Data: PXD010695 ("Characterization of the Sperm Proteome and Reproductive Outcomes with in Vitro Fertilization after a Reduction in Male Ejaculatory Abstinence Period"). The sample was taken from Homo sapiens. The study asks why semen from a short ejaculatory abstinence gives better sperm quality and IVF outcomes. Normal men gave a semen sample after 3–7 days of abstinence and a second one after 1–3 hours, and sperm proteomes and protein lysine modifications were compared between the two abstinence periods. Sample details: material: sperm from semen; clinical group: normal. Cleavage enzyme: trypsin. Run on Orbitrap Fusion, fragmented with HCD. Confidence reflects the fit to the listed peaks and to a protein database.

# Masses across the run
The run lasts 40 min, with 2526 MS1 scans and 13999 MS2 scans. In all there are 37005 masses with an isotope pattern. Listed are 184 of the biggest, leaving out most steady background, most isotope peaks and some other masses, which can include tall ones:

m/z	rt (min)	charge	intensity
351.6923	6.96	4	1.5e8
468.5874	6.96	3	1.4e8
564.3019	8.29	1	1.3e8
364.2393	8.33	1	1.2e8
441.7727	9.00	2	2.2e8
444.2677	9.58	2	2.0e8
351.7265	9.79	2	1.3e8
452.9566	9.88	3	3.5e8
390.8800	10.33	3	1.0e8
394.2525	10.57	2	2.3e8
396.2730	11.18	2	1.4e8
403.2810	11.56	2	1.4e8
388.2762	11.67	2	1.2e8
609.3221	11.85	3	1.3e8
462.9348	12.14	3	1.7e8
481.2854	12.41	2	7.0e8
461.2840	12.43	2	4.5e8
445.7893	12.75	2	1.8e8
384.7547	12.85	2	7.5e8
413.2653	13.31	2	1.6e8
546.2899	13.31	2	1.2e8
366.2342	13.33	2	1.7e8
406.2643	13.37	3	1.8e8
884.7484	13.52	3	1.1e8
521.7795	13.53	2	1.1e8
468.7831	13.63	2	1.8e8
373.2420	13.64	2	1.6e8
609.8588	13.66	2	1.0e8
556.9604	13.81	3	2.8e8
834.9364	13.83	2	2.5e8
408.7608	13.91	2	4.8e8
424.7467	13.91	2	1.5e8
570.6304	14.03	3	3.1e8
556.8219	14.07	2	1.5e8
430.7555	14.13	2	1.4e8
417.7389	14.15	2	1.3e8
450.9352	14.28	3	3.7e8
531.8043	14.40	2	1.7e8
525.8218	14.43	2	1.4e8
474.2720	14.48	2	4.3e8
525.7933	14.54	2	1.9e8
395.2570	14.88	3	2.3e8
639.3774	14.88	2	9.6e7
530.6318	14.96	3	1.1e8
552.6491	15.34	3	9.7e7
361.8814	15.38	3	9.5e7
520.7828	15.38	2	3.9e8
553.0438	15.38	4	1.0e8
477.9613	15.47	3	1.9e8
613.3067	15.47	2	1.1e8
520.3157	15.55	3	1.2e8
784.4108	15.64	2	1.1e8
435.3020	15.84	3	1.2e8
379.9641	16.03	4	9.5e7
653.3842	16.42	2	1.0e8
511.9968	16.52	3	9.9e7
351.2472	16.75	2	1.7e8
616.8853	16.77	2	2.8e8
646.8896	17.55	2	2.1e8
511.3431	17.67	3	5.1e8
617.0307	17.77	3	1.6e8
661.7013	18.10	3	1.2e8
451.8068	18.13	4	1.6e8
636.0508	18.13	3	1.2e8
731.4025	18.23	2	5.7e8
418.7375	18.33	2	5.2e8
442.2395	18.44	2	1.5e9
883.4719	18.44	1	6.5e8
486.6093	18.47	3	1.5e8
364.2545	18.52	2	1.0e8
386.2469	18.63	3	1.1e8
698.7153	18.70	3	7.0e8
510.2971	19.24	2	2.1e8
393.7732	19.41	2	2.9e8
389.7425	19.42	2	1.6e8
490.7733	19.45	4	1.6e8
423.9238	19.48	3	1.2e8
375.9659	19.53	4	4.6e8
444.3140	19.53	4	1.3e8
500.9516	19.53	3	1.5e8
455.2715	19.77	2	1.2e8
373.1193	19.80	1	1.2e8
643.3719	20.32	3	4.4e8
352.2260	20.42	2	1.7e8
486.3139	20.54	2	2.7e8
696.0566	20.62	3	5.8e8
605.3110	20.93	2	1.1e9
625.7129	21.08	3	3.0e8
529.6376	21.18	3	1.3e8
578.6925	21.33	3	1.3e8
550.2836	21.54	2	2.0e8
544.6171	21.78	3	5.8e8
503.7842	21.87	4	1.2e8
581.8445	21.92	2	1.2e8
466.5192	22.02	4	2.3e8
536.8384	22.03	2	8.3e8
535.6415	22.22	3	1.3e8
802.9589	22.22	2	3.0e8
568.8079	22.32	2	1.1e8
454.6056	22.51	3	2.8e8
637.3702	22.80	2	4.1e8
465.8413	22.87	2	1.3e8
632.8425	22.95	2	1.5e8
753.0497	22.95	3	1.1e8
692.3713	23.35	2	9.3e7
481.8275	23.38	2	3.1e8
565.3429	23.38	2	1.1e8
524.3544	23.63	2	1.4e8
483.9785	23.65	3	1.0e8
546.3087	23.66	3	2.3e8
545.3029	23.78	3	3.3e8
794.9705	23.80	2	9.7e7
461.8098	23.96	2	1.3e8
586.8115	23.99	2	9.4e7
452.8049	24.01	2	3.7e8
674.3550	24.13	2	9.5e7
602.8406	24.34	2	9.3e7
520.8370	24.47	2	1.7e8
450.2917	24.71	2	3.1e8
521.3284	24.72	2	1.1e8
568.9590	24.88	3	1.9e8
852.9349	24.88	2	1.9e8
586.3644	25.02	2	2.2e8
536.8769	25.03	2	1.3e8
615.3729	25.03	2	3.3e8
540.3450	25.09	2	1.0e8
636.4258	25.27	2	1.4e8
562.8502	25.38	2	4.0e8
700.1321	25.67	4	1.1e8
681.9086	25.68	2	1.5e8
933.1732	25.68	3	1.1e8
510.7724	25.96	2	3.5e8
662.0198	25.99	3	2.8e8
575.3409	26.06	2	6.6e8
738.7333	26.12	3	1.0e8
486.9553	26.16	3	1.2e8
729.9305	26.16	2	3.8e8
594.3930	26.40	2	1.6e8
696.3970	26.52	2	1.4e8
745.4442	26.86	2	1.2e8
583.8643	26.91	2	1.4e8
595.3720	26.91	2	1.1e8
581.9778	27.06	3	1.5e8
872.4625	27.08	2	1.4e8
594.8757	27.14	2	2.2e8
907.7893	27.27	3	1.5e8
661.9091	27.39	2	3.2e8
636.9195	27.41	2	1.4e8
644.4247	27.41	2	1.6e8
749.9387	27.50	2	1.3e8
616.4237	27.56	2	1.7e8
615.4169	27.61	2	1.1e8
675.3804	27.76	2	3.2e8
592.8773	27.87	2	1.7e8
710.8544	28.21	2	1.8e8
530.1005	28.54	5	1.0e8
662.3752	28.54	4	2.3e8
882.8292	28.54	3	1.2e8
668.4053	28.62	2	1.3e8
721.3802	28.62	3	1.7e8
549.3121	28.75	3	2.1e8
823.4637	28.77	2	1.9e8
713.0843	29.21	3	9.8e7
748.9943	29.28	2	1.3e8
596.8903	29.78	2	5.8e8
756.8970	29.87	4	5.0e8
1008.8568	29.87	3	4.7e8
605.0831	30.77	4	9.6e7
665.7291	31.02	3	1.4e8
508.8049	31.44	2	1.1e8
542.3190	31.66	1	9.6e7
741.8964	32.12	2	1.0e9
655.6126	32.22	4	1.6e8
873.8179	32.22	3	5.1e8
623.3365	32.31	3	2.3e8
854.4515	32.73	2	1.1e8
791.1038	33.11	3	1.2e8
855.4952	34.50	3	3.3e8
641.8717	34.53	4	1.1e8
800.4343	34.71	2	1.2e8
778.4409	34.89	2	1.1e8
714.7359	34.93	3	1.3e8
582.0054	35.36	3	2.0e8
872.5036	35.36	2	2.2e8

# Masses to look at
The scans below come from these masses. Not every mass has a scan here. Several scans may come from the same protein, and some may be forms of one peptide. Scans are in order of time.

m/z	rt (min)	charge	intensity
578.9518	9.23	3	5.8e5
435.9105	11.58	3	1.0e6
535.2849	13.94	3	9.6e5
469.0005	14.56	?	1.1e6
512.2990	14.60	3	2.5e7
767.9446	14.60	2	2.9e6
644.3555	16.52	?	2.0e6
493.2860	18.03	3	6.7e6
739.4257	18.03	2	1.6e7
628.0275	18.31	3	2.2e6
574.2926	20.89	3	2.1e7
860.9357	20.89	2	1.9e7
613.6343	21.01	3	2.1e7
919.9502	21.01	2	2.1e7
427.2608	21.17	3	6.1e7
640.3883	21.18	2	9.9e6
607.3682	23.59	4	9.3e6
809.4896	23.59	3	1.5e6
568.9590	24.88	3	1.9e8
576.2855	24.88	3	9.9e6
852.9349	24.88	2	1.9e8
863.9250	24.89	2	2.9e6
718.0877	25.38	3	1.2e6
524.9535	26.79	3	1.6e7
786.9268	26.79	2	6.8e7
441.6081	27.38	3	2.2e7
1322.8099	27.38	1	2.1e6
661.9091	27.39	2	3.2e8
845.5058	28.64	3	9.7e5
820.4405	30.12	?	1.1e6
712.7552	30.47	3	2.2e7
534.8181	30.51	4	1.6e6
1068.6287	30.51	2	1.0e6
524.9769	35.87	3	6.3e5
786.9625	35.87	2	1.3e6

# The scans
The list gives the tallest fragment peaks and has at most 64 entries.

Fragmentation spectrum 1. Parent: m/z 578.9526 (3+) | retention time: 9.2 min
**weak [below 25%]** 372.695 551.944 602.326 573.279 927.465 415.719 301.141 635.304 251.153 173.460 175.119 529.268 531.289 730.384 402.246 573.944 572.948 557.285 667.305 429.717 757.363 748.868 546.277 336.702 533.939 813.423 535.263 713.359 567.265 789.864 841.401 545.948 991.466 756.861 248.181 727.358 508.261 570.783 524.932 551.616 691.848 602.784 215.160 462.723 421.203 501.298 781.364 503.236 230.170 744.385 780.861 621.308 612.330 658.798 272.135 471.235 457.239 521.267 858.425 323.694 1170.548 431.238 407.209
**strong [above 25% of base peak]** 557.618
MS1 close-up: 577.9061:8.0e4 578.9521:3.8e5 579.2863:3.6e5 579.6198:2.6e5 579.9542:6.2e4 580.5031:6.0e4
Ranked matches:
- [TMT6plex]-RDQDNM[Oxidation]QAELNR: 0.99
Fragment assignments: 175.119: y(1); 402.246: y(3); 531.289: y(4); 602.326: y(5); 730.384: y(6); 991.466: y(8); 501.298: b(2); 251.153: b(2)^2; 744.385: b(4); 372.695: b(4)^2; 858.425: b(5); 429.717: b(5)^2; 503.236: b(6)^2; 567.265: b(7)^2; 602.784: b(8)^2; 667.305: b(9)^2; 780.861: b(11)^2; 272.135: y(2)-NH3; 713.359: y(6)-NH3; 813.423: y(7)-CH4SO; 927.465: y(8)-CH4SO; 1170.548: y(10)-CH4SO; 612.330: b(3)-NH3; 727.358: b(4)-NH3; 841.401: b(5)-NH3; 421.203: b(5)-NH3^2; 557.618: precursor-CH4SO^3; 572.948: precursor-H2O^3; 573.279: precursor-NH3^3; 230.170: whole tag; 781.364: b(11)^2 isotope

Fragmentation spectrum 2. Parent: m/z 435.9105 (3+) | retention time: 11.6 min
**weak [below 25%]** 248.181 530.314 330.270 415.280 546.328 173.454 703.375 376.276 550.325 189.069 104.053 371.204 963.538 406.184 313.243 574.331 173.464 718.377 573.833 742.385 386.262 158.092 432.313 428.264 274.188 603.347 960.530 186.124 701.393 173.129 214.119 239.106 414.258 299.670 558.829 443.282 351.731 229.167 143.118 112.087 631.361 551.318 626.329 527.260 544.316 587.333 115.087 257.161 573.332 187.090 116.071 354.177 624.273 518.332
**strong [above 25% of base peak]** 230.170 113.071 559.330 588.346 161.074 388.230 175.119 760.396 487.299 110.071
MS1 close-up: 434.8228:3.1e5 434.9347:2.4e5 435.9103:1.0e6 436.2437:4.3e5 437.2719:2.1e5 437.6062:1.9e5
Ranked matches:
- GMK[TMT6plex]GDTVNVR: 0.99
Fragment assignments: 175.119: y(1); 274.188: y(2); 388.230: y(3); 487.299: y(4); 588.346: y(5); 703.375: y(6); 760.396: y(7); 559.330: y(8)^2; 189.069: b(2); 546.328: b(3); 603.347: b(4); 718.377: b(5); 158.092: y(1)-NH3; 257.161: y(2)-NH3; 371.204: y(3)-NH3; 742.385: y(7)-H2O; 550.325: y(8)-H2O^2; 161.074: a(2); 518.332: a(3); 186.124: VN-CO internal; 214.119: VN internal; 530.314: K[TMT6plex]GD internal; 631.361: K[TMT6plex]GDT internal; 104.053: immonium M; 112.087: immonium R-NH3; 230.170: whole tag

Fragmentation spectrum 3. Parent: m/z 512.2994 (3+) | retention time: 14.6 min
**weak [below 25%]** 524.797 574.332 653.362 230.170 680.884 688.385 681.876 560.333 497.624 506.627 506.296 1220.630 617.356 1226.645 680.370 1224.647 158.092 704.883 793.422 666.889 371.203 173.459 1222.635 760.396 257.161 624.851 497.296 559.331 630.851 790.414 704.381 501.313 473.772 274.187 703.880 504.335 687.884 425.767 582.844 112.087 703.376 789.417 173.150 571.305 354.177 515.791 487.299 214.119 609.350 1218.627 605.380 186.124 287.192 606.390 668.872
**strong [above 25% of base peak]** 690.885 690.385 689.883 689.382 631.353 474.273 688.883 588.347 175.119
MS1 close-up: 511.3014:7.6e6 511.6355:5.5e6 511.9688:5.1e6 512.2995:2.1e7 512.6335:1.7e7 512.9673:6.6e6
Relative to scan 2, the neutral mass is about 229.17 Da heavier. Recurring here: scan 2's y(1), y(2), y(4), y(5), y(6), y(7) and y(8)^2.
Ranked matches:
- [TMT6plex]-GMK[TMT6plex]GDTVNVR: 0.99
Fragment assignments: 175.119: y(1); 274.187: y(2); 487.299: y(4); 588.347: y(5); 703.376: y(6); 760.396: y(7); 559.331: y(8)^2; 624.851: y(9)^2; 287.192: b(1); 474.273: b(5)^2; 524.797: b(6)^2; 574.332: b(7)^2; 631.353: b(8)^2; 680.884: b(9)^2; 158.092: y(1)-NH3; 257.161: y(2)-NH3; 371.203: y(3)-NH3; 515.791: b(6)-H2O^2; 506.296: precursor-H2O^3; 506.627: precursor-NH3^3; 112.087: immonium R-NH3; 230.170: whole tag

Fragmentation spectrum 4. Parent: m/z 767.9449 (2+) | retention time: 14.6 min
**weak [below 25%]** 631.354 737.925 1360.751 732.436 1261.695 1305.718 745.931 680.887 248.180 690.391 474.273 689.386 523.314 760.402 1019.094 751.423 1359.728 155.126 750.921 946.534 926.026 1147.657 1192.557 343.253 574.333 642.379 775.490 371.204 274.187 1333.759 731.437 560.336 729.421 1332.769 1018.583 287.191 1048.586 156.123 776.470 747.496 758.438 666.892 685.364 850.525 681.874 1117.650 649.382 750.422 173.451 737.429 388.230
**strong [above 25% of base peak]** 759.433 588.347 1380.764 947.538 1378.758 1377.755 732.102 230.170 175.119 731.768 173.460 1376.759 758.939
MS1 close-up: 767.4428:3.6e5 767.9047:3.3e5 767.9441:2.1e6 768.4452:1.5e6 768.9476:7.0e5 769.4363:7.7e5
The same neutral mass as scan 3, in a different charge state and at about the same time. Shared peaks include that scan's b(5)^2, b(7)^2, b(8)^2, b(9)^2, y(1), y(2), y(5) and y(7).
Ranked matches:
- [TMT6plex]-GMK[TMT6plex]GDTVNVR: 0.99
Fragment assignments: 175.119: y(1); 274.187: y(2); 388.230: y(3); 588.347: y(5); 760.402: y(7); 1117.650: y(8); 287.191: b(1); 775.490: b(3); 947.538: b(5); 474.273: b(5)^2; 1048.586: b(6); 1147.657: b(7); 574.333: b(7)^2; 1261.695: b(8); 631.354: b(8)^2; 680.887: b(9)^2; 371.204: y(3)-NH3; 685.364: y(6)-H2O; 747.496: a(3); 758.939: precursor-H2O^2; 759.433: precursor-NH3^2; 230.170: whole tag

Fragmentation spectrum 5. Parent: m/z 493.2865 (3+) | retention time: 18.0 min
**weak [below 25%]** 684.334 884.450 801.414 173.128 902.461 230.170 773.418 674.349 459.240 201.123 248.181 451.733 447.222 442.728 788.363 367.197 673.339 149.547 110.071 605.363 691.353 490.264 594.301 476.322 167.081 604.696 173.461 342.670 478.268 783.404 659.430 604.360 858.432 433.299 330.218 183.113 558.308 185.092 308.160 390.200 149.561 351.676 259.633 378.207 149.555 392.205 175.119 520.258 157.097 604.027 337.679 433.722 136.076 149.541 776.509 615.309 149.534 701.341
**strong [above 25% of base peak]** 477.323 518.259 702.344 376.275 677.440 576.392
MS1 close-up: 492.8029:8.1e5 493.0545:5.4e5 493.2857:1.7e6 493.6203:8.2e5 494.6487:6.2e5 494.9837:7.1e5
Ranked matches:
- [TMT6plex]-C[Carbamidomethyl]GAPSVTVTK[TMT6plex]: 0.99
Fragment assignments: 376.275: y(1); 477.323: y(2); 576.392: y(3); 677.440: y(4); 776.509: y(5); 390.200: b(1); 447.222: b(2); 518.259: b(3); 615.309: b(4); 702.344: b(5); 801.414: b(6); 902.461: b(7); 659.430: y(4)-H2O; 330.218: y(4)-H2O^2; 684.334: b(5)-H2O; 783.404: b(6)-H2O; 884.450: b(7)-H2O; 490.264: a(3); 674.349: a(5); 773.418: a(6); 157.097: PS-CO internal; 167.081: PS-H2O internal; 173.128: VT-CO internal; 183.113: VT-H2O internal; 185.092: PS internal; 201.123: VT internal; 230.170: whole tag

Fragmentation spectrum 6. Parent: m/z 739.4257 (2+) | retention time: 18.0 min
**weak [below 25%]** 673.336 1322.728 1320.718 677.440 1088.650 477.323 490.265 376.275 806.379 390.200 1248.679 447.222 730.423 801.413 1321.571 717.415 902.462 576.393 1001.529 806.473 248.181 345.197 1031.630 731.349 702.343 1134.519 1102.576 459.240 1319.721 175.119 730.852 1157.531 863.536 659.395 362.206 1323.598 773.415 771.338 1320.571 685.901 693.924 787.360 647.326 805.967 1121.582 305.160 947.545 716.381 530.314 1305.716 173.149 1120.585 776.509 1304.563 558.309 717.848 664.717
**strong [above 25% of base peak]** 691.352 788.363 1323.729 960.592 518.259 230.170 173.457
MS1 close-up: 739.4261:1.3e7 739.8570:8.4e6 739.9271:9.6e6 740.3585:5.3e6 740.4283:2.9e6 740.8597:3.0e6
Same neutral mass as scan 5, at another charge and at about the same time. Recurring here: scan 5's b(5), b(6), b(7), y(1), y(2), y(3), y(4) and y(5).
Ranked matches:
- [TMT6plex]-C[Carbamidomethyl]GAPSVTVTK[TMT6plex]: 0.99
Fragment assignments: 376.275: y(1); 477.323: y(2); 576.393: y(3); 677.440: y(4); 776.509: y(5); 863.536: y(6); 960.592: y(7); 1031.630: y(8); 1088.650: y(9); 390.200: b(1); 447.222: b(2); 518.259: b(3); 702.343: b(5); 801.413: b(6); 902.462: b(7); 1001.529: b(8); 1102.576: b(9); 362.206: a(1); 490.265: a(3); 773.415: a(6); 730.423: precursor-H2O^2; 230.170: whole tag

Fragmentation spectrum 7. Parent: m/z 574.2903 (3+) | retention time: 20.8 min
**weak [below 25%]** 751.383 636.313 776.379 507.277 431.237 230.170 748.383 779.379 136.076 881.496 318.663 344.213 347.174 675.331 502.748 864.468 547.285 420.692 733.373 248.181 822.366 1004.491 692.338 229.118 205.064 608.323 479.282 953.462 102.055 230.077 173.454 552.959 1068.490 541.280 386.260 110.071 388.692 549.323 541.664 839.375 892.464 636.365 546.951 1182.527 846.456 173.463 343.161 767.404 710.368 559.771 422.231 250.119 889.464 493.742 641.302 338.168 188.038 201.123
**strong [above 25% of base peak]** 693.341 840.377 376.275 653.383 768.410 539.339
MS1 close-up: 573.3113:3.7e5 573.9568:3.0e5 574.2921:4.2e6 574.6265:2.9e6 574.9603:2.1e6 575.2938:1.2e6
Ranked matches:
- [TMT6plex]-NYEGM[Oxidation]IDNYK[TMT6plex]: 0.99
Fragment assignments: 376.275: y(1); 539.339: y(2); 653.383: y(3); 768.410: y(4); 881.496: y(5); 344.213: b(1); 507.277: b(2); 636.313: b(3); 693.341: b(4); 840.377: b(5); 953.462: b(6); 1068.490: b(7); 1182.527: b(8); 751.383: y(4)-NH3; 864.468: y(5)-NH3; 675.331: b(4)-H2O; 776.379: b(5)-CH4SO; 822.366: b(5)-H2O; 889.464: b(6)-CH4SO; 1004.491: b(7)-CH4SO; 479.282: a(2); 608.323: a(3); 552.959: precursor-CH4SO^3; 201.123: ID-CO internal; 205.064: GM[Oxidation] internal; 229.118: ID internal; 230.077: DN internal; 343.161: IDN internal; 102.055: immonium E; 136.076: immonium Y; 230.170: whole tag

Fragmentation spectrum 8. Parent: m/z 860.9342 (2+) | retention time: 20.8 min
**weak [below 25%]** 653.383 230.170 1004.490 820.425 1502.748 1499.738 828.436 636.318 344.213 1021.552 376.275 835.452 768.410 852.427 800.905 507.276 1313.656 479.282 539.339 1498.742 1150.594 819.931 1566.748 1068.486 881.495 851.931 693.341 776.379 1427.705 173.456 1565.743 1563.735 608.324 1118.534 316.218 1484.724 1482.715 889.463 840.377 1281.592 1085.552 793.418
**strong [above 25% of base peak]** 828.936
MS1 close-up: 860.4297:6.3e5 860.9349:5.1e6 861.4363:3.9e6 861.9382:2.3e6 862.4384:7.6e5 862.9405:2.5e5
The same neutral mass as scan 7, in a different charge state and at about the same time. Recurring here: scan 7's b(4), b(5), b(7), y(1), y(2), y(3), y(4) and y(5).
Ranked matches:
- [TMT6plex]-NYEGM[Oxidation]IDNYK[TMT6plex]: 0.99
Fragment assignments: 376.275: y(1); 539.339: y(2); 653.383: y(3); 768.410: y(4); 881.495: y(5); 1085.552: y(7); 344.213: b(1); 507.276: b(2); 636.318: b(3); 693.341: b(4); 840.377: b(5); 1068.486: b(7); 1021.552: y(7)-CH4SO; 1150.594: y(8)-CH4SO; 1313.656: y(9)-CH4SO; 776.379: b(5)-CH4SO; 889.463: b(6)-CH4SO; 1004.490: b(7)-CH4SO; 1118.534: b(8)-CH4SO; 1281.592: b(9)-CH4SO; 316.218: a(1); 479.282: a(2); 608.324: a(3); 828.936: precursor-CH4SO^2; 851.931: precursor-H2O^2; 852.427: precursor-NH3^2; 230.170: whole tag

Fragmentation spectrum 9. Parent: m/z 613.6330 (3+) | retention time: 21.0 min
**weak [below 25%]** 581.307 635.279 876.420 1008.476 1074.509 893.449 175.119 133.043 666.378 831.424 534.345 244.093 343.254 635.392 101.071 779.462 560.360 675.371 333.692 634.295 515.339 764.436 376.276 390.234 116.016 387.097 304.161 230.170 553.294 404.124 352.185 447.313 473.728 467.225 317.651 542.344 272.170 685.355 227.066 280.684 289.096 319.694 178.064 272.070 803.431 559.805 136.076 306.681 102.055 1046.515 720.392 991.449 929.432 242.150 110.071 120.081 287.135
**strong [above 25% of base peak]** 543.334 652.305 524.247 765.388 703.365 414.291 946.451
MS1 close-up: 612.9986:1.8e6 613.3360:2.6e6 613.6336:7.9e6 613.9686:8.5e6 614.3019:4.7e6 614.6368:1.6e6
Ranked matches:
- [TMT6plex]-LAEC[Carbamidomethyl]QDQLQGYER: 0.99
Fragment assignments: 175.119: y(1); 304.161: y(2); 467.225: y(3); 524.247: y(4); 652.305: y(5); 765.388: y(6); 893.449: y(7); 1008.476: y(8); 343.254: b(1); 414.291: b(2); 543.334: b(3); 703.365: b(4); 831.424: b(5); 946.451: b(6); 1074.509: b(7); 287.135: y(2)-NH3; 634.295: y(5)-H2O; 635.279: y(5)-NH3; 317.651: y(5)-H2O^2; 876.420: y(7)-NH3; 991.449: y(8)-NH3; 685.355: b(4)-H2O; 929.432: b(6)-NH3; 515.339: a(3); 675.371: a(4); 803.431: a(5); 1046.515: a(7); 242.150: QL internal; 244.093: QD internal; 289.096: C[Carbamidomethyl]Q internal; 404.124: C[Carbamidomethyl]QD internal; 101.071: immonium Q; 102.055: immonium E; 133.043: immonium C(cam); 136.076: immonium Y; 230.170: whole tag

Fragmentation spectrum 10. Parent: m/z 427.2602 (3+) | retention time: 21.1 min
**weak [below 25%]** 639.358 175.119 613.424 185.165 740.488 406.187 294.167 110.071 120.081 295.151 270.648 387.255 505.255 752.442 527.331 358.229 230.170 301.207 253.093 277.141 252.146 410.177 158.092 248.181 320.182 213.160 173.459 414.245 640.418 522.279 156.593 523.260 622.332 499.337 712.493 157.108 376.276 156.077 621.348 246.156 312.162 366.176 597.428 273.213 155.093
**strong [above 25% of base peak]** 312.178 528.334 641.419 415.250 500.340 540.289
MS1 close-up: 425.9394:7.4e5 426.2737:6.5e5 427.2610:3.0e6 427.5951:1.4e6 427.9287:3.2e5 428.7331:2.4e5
Ranked matches:
- [TMT6plex]-AGGLLVIDHR: 0.99
Fragment assignments: 175.119: y(1); 312.178: y(2); 156.593: y(2)^2; 540.289: y(4); 270.648: y(4)^2; 639.358: y(5); 320.182: y(5)^2; 752.442: y(6); 301.207: b(1); 358.229: b(2); 415.250: b(3); 528.334: b(4); 641.419: b(5); 740.488: b(6); 157.108: y(1)-H2O; 158.092: y(1)-NH3; 294.167: y(2)-H2O; 295.151: y(2)-NH3; 410.177: y(3)-NH3; 522.279: y(4)-H2O; 523.260: y(4)-NH3; 621.348: y(5)-H2O; 622.332: y(5)-NH3; 273.213: a(1); 387.255: a(3); 500.340: a(4); 613.424: a(5); 712.493: a(6); 185.165: LV-CO internal; 213.160: LV internal; 253.093: DH internal; 366.176: IDH internal; 110.071: immonium H; 230.170: whole tag

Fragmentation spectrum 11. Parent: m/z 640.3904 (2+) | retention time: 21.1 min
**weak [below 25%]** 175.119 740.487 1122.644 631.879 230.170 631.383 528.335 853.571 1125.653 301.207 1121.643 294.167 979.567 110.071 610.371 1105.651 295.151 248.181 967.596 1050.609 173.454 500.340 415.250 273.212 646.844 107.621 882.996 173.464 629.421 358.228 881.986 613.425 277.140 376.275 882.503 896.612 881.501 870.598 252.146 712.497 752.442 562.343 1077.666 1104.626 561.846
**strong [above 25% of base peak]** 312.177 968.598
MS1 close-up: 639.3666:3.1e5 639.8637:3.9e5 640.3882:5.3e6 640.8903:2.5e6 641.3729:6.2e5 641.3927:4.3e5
Same neutral mass as scan 10, at another charge and at about the same time. Shared peaks include scan 10's b(1), b(2), b(3), b(4), b(6), y(1), y(2) and y(6).
Ranked matches:
- [TMT6plex]-AGGLLVIDHR: 0.99
Fragment assignments: 175.119: y(1); 312.177: y(2); 752.442: y(6); 979.567: y(9); 301.207: b(1); 358.228: b(2); 415.250: b(3); 528.335: b(4); 740.487: b(6); 853.571: b(7); 968.598: b(8); 1105.651: b(9); 294.167: y(2)-H2O; 295.151: y(2)-NH3; 273.212: a(1); 500.340: a(4); 712.497: a(6); 1077.666: a(9); 631.383: precursor-H2O^2; 631.879: precursor-NH3^2; 110.071: immonium H; 230.170: whole tag

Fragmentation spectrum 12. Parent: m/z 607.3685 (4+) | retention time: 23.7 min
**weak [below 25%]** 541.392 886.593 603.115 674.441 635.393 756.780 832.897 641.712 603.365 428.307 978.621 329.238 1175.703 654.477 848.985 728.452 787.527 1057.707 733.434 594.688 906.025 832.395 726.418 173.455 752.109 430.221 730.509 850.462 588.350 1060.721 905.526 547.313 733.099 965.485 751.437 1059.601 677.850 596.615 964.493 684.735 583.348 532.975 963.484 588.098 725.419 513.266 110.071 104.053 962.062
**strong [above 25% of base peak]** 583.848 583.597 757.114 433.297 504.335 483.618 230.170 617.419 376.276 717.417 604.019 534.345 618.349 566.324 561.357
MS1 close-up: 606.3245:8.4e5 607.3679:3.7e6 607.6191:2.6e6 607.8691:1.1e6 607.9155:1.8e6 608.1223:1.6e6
Ranked matches:
- [TMT6plex]-MK[TMT6plex]EEK[TMT6plex]DFTILQK[TMT6plex]: 0.90
Fragment assignments: 376.276: y(1); 504.335: y(2); 617.419: y(3); 730.509: y(4); 978.621: y(6); 483.618: b(6)^3; 848.985: b(8)^2; 566.324: b(8)^3; 905.526: b(9)^2; 604.019: b(9)^3; 962.062: b(10)^2; 641.712: b(10)^3; 603.115: precursor-NH3^4; 104.053: immonium M; 230.170: whole tag; 603.365: precursor-NH3^4 isotope; 906.025: b(9)^2 isotope

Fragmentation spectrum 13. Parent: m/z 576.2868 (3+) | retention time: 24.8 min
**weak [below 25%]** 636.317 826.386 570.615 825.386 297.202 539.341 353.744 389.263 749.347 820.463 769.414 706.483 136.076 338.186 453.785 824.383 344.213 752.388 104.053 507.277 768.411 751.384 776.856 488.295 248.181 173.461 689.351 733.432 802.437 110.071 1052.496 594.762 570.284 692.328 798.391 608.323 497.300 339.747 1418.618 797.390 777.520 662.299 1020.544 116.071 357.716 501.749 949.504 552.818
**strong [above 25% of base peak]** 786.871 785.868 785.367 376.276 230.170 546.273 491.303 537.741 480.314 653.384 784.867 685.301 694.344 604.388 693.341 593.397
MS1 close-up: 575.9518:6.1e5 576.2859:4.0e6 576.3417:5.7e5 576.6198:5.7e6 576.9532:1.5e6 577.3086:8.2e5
Compared with scan 8, the neutral mass is about 5.98 Da heavier. Recurring here: that scan's b(1), b(2), b(3), b(4), y(1), y(2) and y(3).
Ranked matches:
- [TMT6plex]-NYEGMIDNYK[TMT6plex], carrying a sodium ion in place of a proton (+21.982 Da) at an undetermined site: 0.90
Fragment assignments: 376.276: y(1); 539.341: y(2); 653.384: y(3); 546.273: y(7)^2; 692.328: y(9)^2; 344.213: b(1); 507.277: b(2); 636.317: b(3); 693.341: b(4); 824.383: b(5); 608.323: a(3); 570.284: precursor-H2O^3; 570.615: precursor-NH3^3; 104.053: immonium M; 136.076: immonium Y; 230.170: whole tag

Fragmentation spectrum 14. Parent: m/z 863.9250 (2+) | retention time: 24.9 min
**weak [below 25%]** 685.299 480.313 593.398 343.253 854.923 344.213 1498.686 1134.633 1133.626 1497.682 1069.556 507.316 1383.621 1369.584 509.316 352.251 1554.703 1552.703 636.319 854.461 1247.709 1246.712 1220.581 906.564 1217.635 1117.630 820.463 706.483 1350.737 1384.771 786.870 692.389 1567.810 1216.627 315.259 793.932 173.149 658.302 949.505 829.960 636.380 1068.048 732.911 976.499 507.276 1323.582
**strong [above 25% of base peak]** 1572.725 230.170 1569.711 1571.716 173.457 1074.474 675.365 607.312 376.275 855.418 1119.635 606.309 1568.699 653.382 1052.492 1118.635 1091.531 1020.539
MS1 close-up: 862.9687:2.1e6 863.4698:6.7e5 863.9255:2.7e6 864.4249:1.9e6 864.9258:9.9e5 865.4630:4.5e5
Same neutral mass as scan 13, in a different charge state and at about the same time. The peaks in common include scan 13's b(1), b(2), b(3), y(1) and y(3).
Ranked matches:
- [TMT6plex]-NYEGMIDNYK[TMT6plex] with a sodium ion in place of a proton (+21.982 Da); the site is not settled: 0.90
Fragment assignments: 376.275: y(1); 653.382: y(3); 1091.531: y(7); 1220.581: y(8); 344.213: b(1); 507.276: b(2); 636.319: b(3); 1074.474: b(7); 854.923: precursor-H2O^2; 855.418: precursor-NH3^2; 230.170: whole tag

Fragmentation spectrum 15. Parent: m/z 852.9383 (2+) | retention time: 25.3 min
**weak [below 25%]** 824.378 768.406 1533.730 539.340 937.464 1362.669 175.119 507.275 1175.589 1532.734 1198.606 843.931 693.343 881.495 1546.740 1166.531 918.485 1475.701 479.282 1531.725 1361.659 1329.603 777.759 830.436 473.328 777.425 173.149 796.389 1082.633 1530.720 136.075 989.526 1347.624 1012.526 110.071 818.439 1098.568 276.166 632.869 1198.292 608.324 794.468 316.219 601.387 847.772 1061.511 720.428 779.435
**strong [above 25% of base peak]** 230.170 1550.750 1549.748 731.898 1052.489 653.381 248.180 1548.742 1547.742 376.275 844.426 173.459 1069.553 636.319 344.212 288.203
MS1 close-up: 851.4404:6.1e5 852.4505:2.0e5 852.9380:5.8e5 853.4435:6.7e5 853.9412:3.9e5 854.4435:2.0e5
Relative to scan 7, the neutral mass is about 15.99 Da lighter. Shared peaks include scan 7's b(2), b(3), b(4), y(1), y(2), y(3), y(4) and y(5). Moved by the same mass: scan 7's b(5) to 824.378, b(6) to 937.464, b(7) to 1052.489, b(8) to 1166.531.
Ranked matches:
- [TMT6plex]-NYEGMIDNYK[TMT6plex]: 0.99
Fragment assignments: 376.275: y(1); 539.340: y(2); 653.381: y(3); 768.406: y(4); 881.495: y(5); 1012.526: y(6); 1069.553: y(7); 1198.606: y(8); 1361.659: y(9); 344.212: b(1); 507.275: b(2); 636.319: b(3); 693.343: b(4); 824.378: b(5); 937.464: b(6); 1052.489: b(7); 1166.531: b(8); 1329.603: b(9); 316.219: a(1); 479.282: a(2); 608.324: a(3); 796.389: a(5); 843.931: precursor-H2O^2; 844.426: precursor-NH3^2; 136.075: immonium Y; 230.170: whole tag; 1362.669: y(9) isotope

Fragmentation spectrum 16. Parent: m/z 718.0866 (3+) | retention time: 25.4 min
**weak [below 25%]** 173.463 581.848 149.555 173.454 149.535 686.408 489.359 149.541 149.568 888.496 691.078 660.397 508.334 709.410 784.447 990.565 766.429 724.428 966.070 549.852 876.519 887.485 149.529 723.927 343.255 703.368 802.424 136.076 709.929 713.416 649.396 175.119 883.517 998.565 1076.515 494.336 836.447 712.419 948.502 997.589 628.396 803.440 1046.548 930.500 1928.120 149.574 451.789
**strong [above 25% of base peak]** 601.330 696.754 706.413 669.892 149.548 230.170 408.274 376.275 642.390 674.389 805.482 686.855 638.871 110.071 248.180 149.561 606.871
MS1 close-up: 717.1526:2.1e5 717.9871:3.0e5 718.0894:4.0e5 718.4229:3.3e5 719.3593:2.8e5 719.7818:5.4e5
Ranked matches:
- [TMT6plex]-K[TMT6plex]IDSLM[Oxidation]NAVGC[Carbamidomethyl]LK[TMT6plex]: 0.99
Fragment assignments: 376.275: y(1); 489.359: y(2); 649.396: y(3); 706.413: y(4); 805.482: y(5); 876.519: y(6); 990.565: y(7); 408.274: b(3)^2; 451.789: b(4)^2; 508.334: b(5)^2; 581.848: b(6)^2; 638.871: b(7)^2; 674.389: b(8)^2; 723.927: b(9)^2; 696.754: precursor-CH4SO^3; 712.419: precursor-NH3^3; 230.170: whole tag; 724.428: b(9)^2 isotope

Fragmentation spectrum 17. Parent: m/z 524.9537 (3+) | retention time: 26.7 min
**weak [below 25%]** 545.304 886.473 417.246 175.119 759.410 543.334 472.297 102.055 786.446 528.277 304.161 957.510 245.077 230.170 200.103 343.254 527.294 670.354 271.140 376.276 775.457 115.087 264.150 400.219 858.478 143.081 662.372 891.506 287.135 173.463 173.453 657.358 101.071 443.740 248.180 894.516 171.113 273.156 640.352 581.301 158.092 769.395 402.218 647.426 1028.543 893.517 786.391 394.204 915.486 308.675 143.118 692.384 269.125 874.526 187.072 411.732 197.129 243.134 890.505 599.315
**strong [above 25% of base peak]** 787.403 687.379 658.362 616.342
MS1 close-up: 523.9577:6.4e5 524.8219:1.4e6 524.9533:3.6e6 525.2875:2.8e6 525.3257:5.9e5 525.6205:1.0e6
Ranked matches:
- [TMT6plex]-LEADEVAAQLER: 0.99
Fragment assignments: 175.119: y(1); 304.161: y(2); 417.246: y(3); 545.304: y(4); 273.156: y(4)^2; 616.342: y(5); 308.675: y(5)^2; 687.379: y(6); 786.446: y(7); 915.486: y(8); 343.254: b(1); 472.297: b(2); 543.334: b(3); 658.362: b(4); 787.403: b(5); 886.473: b(6); 957.510: b(7); 1028.543: b(8); 158.092: y(1)-NH3; 287.135: y(2)-NH3; 400.219: y(3)-NH3; 527.294: y(4)-H2O; 528.277: y(4)-NH3; 264.150: y(4)-H2O^2; 599.315: y(5)-NH3; 670.354: y(6)-NH3; 640.352: b(4)-H2O; 769.395: b(5)-H2O; 759.410: a(5); 858.478: a(6); 115.087: AA-CO internal; 143.081: AA internal; 143.118: VA-CO internal; 171.113: VA internal; 187.072: AD internal; 200.103: AQ internal; 243.134: LE internal; 245.077: DE internal; 271.140: AAQ internal; 101.071: immonium Q; 102.055: immonium E; 230.170: whole tag

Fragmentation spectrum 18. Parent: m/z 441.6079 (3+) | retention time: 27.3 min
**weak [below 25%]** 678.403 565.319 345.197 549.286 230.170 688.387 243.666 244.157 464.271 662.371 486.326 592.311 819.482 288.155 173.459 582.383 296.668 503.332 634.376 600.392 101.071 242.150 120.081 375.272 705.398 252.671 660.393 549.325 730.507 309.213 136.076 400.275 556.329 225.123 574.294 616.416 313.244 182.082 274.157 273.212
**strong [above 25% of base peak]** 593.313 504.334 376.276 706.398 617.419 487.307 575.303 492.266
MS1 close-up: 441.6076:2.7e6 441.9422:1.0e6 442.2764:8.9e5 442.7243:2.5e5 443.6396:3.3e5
Compared with scan 12, this peptide measures about 1103.64 Da lighter. Shared peaks include scan 12's y(1), y(2), y(3) and y(4).
Ranked matches:
- [TMT6plex]-DFTILQK[TMT6plex]: 0.99
Fragment assignments: 376.276: y(1); 504.334: y(2); 252.671: y(2)^2; 617.419: y(3); 309.213: y(3)^2; 730.507: y(4); 345.197: b(1); 492.266: b(2); 593.313: b(3); 706.398: b(4); 819.482: b(5); 486.326: y(2)-H2O; 487.307: y(2)-NH3; 244.157: y(2)-NH3^2; 600.392: y(3)-NH3; 575.303: b(3)-H2O; 688.387: b(4)-H2O; 464.271: a(2); 565.319: a(3); 678.403: a(4); 242.150: LQ internal; 101.071: immonium Q; 120.081: immonium F; 230.170: whole tag

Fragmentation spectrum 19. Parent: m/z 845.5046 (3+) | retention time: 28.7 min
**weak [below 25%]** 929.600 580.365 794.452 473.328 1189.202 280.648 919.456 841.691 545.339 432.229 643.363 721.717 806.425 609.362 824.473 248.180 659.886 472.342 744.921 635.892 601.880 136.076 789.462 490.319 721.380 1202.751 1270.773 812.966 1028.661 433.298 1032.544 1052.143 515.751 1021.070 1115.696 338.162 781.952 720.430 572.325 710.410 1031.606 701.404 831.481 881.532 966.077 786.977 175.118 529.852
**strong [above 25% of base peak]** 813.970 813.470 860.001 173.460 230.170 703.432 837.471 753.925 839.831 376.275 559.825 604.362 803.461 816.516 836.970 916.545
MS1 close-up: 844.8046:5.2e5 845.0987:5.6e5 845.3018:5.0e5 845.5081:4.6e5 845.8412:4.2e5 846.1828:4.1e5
Ranked matches:
- [TMT6plex]-SDLTK[TMT6plex]DVTTSVLIVNNK[TMT6plex]: 0.99
Fragment assignments: 376.275: y(1); 490.319: y(2); 604.362: y(3); 703.432: y(4); 816.516: y(5); 929.600: y(6); 1028.661: y(7); 1115.696: y(8); 1052.143: y(15)^2; 432.229: b(2); 559.825: b(6)^2; 609.362: b(7)^2; 659.886: b(8)^2; 710.410: b(9)^2; 753.925: b(10)^2; 803.461: b(11)^2; 860.001: b(12)^2; 916.545: b(13)^2; 966.077: b(14)^2; 701.404: b(9)-H2O^2; 744.921: b(10)-H2O^2; 794.452: b(11)-H2O^2; 839.831: precursor-NH3^3; 230.170: whole tag

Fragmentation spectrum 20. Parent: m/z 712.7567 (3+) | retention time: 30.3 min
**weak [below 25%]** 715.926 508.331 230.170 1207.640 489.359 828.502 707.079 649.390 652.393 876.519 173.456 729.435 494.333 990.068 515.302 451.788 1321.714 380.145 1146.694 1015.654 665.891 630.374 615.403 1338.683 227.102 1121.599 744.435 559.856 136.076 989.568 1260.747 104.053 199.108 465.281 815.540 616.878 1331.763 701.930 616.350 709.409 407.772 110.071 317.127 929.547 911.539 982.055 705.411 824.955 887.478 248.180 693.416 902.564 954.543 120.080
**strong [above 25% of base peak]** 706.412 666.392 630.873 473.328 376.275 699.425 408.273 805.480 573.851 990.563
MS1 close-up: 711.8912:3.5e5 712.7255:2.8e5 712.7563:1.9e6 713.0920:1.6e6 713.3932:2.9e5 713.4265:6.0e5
Relative to scan 16, the neutral mass is about 15.99 Da lighter. Recurring here: scan 16's b(5)^2, y(1), y(2), y(3), y(4), y(5), y(6) and y(7). Shifted by that mass, divided by the ion's charge: scan 16's b(6)^2 to 573.851, b(7)^2 to 630.873, b(8)^2 to 666.392, b(9)^2 to 715.926.
Ranked matches:
- [TMT6plex]-K[TMT6plex]IDSLMNAVGC[Carbamidomethyl]LK[TMT6plex]: 0.99
Fragment assignments: 376.275: y(1); 489.359: y(2); 649.390: y(3); 706.412: y(4); 805.480: y(5); 876.519: y(6); 990.563: y(7); 1121.599: y(8); 1321.714: y(10); 815.540: b(3); 408.273: b(3)^2; 902.564: b(4); 451.788: b(4)^2; 1015.654: b(5); 508.331: b(5)^2; 1146.694: b(6); 573.851: b(6)^2; 1260.747: b(7); 630.873: b(7)^2; 1331.763: b(8); 666.392: b(8)^2; 715.926: b(9)^2; 744.435: b(10)^2; 707.079: precursor-NH3^3; 317.127: MNA internal; 104.053: immonium M; 230.170: whole tag

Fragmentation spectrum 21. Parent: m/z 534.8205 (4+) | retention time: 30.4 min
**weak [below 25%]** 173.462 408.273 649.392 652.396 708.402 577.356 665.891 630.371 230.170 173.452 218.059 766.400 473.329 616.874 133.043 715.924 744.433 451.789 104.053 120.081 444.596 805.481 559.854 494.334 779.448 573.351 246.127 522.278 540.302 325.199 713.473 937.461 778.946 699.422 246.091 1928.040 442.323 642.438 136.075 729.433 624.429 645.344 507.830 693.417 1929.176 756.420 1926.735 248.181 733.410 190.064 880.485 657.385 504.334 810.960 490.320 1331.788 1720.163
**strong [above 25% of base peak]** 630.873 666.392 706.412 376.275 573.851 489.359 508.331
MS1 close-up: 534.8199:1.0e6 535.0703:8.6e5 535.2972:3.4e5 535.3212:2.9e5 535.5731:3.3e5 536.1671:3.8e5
The same neutral mass as scan 20, at another charge and at about the same time. Recurring here: scan 20's b(8)^2, b(9)^2, b(10)^2, y(1), y(2), y(3), y(4) and y(5).
Ranked matches:
- [TMT6plex]-K[TMT6plex]IDSLMNAVGC[Carbamidomethyl]LK[TMT6plex]: 0.99
Fragment assignments: 376.275: y(1); 489.359: y(2); 649.392: y(3); 325.199: y(3)^2; 706.412: y(4); 805.481: y(5); 408.273: b(3)^2; 451.789: b(4)^2; 508.331: b(5)^2; 573.851: b(6)^2; 630.873: b(7)^2; 666.392: b(8)^2; 715.924: b(9)^2; 744.433: b(10)^2; 657.385: b(8)-H2O^2; 190.064: GC[Carbamidomethyl]-CO internal; 218.059: GC[Carbamidomethyl] internal; 246.091: MN internal; 104.053: immonium M; 133.043: immonium C(cam); 230.170: whole tag

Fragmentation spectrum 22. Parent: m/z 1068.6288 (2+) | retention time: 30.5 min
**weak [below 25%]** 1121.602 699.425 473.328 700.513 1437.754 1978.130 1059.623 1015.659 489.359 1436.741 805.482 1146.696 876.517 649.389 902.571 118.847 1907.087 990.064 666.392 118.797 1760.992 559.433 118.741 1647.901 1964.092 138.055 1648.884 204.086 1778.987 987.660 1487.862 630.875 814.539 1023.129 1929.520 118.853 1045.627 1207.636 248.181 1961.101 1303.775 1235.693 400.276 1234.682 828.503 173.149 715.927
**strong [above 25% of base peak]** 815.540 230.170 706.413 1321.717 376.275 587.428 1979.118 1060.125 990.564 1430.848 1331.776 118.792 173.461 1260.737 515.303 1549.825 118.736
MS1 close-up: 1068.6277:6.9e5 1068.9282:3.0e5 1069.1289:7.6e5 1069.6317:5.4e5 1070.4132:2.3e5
Same neutral mass as scan 20, at another charge and at about the same time. The peaks in common include scan 20's y(2), y(3), y(4), y(5), y(6), y(7), y(8) and y(10).
Ranked matches:
- [TMT6plex]-K[TMT6plex]IDSLMNAVGC[Carbamidomethyl]LK[TMT6plex]: 0.99
Fragment assignments: 376.275: y(1); 489.359: y(2); 649.389: y(3); 706.413: y(4); 805.482: y(5); 876.517: y(6); 990.564: y(7); 1121.602: y(8); 1234.682: y(9); 1321.717: y(10); 1436.741: y(11); 1549.825: y(12); 587.428: b(1); 700.513: b(2); 815.540: b(3); 902.571: b(4); 1015.659: b(5); 1146.696: b(6); 1260.737: b(7); 630.875: b(7)^2; 1331.776: b(8); 666.392: b(8)^2; 1430.848: b(9); 715.927: b(9)^2; 1487.862: b(10); 1647.901: b(11); 1760.992: b(12); 559.433: a(1); 987.660: a(5); 1303.775: a(8); 1059.623: precursor-H2O^2; 1060.125: precursor-NH3^2; 230.170: whole tag; 1235.693: y(9) isotope; 1437.754: y(11) isotope

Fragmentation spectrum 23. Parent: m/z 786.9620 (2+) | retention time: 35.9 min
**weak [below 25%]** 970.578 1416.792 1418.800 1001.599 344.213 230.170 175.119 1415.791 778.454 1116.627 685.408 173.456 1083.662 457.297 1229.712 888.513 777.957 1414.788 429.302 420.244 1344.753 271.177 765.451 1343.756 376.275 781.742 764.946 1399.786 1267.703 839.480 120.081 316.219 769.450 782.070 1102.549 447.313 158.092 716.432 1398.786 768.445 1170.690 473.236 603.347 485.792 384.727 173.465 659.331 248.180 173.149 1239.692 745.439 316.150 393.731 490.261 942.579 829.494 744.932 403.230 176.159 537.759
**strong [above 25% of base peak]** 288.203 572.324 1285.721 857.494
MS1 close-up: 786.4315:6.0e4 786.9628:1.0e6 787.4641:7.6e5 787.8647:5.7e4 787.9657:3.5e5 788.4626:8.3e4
Ranked matches:
- [TMT6plex]-NIDLTAIISDLR: 0.99
Fragment assignments: 175.119: y(1); 288.203: y(2); 403.230: y(3); 490.261: y(4); 603.347: y(5); 716.432: y(6); 888.513: y(8); 1001.599: y(9); 1116.627: y(10); 1229.712: y(11); 344.213: b(1); 457.297: b(2); 572.324: b(3); 685.408: b(4); 857.494: b(6); 970.578: b(7); 1083.662: b(8); 1170.690: b(9); 1285.721: b(10); 158.092: y(1)-NH3; 271.177: y(2)-NH3; 473.236: y(4)-NH3; 769.450: y(7)-H2O; 768.445: b(5)-H2O; 839.480: b(6)-H2O; 1267.703: b(10)-H2O; 316.219: a(1); 429.302: a(2); 829.494: a(6); 942.579: a(7); 777.957: precursor-H2O^2; 778.454: precursor-NH3^2; 316.150: ISD internal; 230.170: whole tag

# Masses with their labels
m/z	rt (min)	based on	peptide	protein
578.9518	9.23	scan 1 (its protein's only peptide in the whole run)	[TMT6plex]-RDQDNM[Oxidation]QAELNR	KIF5B (rests on one peptide)
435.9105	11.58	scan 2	GMK[TMT6plex]GDTVNVR	ODF2
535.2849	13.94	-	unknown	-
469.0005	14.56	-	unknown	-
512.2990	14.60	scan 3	[TMT6plex]-GMK[TMT6plex]GDTVNVR	ODF2
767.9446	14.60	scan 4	[TMT6plex]-GMK[TMT6plex]GDTVNVR	ODF2
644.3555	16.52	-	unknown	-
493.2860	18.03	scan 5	[TMT6plex]-C[Carbamidomethyl]GAPSVTVTK[TMT6plex]	ODF2
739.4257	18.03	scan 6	[TMT6plex]-C[Carbamidomethyl]GAPSVTVTK[TMT6plex]	ODF2
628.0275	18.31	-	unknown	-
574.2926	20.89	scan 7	[TMT6plex]-NYEGM[Oxidation]IDNYK[TMT6plex]	ODF2
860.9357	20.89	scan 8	[TMT6plex]-NYEGM[Oxidation]IDNYK[TMT6plex]	ODF2
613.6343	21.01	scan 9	[TMT6plex]-LAEC[Carbamidomethyl]QDQLQGYER	ODF2
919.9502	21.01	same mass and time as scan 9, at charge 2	[TMT6plex]-LAEC[Carbamidomethyl]QDQLQGYER	ODF2
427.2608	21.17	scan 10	[TMT6plex]-AGGLLVIDHR	GNMT
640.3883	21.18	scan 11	[TMT6plex]-AGGLLVIDHR	GNMT
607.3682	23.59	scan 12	[TMT6plex]-MK[TMT6plex]EEK[TMT6plex]DFTILQK[TMT6plex]	ODF2
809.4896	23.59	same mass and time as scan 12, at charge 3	[TMT6plex]-MK[TMT6plex]EEK[TMT6plex]DFTILQK[TMT6plex]	ODF2
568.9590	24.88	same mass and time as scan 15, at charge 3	[TMT6plex]-NYEGMIDNYK[TMT6plex]	ODF2
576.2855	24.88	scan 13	[TMT6plex]-NYEGMIDNYK[TMT6plex], carrying a sodium ion in place of a proton (+21.982 Da) at an undetermined site	ODF2
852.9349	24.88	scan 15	[TMT6plex]-NYEGMIDNYK[TMT6plex]	ODF2
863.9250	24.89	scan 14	[TMT6plex]-NYEGMIDNYK[TMT6plex] and a sodium ion in place of a proton (+21.982 Da), position not fixed by the fragments	ODF2
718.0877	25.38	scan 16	[TMT6plex]-K[TMT6plex]IDSLM[Oxidation]NAVGC[Carbamidomethyl]LK[TMT6plex]	ODF2
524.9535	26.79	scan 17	[TMT6plex]-LEADEVAAQLER	ODF2
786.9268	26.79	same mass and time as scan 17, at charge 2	[TMT6plex]-LEADEVAAQLER	ODF2
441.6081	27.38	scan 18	[TMT6plex]-DFTILQK[TMT6plex]	ODF2
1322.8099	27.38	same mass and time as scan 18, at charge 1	[TMT6plex]-DFTILQK[TMT6plex]	ODF2
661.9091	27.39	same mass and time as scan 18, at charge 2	[TMT6plex]-DFTILQK[TMT6plex]	ODF2
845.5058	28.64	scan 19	[TMT6plex]-SDLTK[TMT6plex]DVTTSVLIVNNK[TMT6plex]	GNMT
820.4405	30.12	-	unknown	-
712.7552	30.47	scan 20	[TMT6plex]-K[TMT6plex]IDSLMNAVGC[Carbamidomethyl]LK[TMT6plex]	ODF2
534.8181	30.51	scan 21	[TMT6plex]-K[TMT6plex]IDSLMNAVGC[Carbamidomethyl]LK[TMT6plex]	ODF2
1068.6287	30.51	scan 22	[TMT6plex]-K[TMT6plex]IDSLMNAVGC[Carbamidomethyl]LK[TMT6plex]	ODF2
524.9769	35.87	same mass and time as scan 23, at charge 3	[TMT6plex]-NIDLTAIISDLR	ODF2
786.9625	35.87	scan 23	[TMT6plex]-NIDLTAIISDLR	ODF2

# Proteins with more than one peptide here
- Scans 2, 3, 4, 5, 6, 7, 8, 9, 12, 13, 14, 15, 16, 17, 18, 20, 21, 22 and 23: 9 peptides of Outer dense fiber protein 2 (ODF2, Q5BJF6). These scans cover residues 33-42, 47-56, 126-138, 186-197, 538-547, 555-566, 610-622 and 624-635 of its 829 residues.
- Scans 10, 11 and 19: 2 peptides of Glycine N-methyltransferase (GNMT, Q14749). These scans cover residues 169-178 and 199-215 of its 295 residues.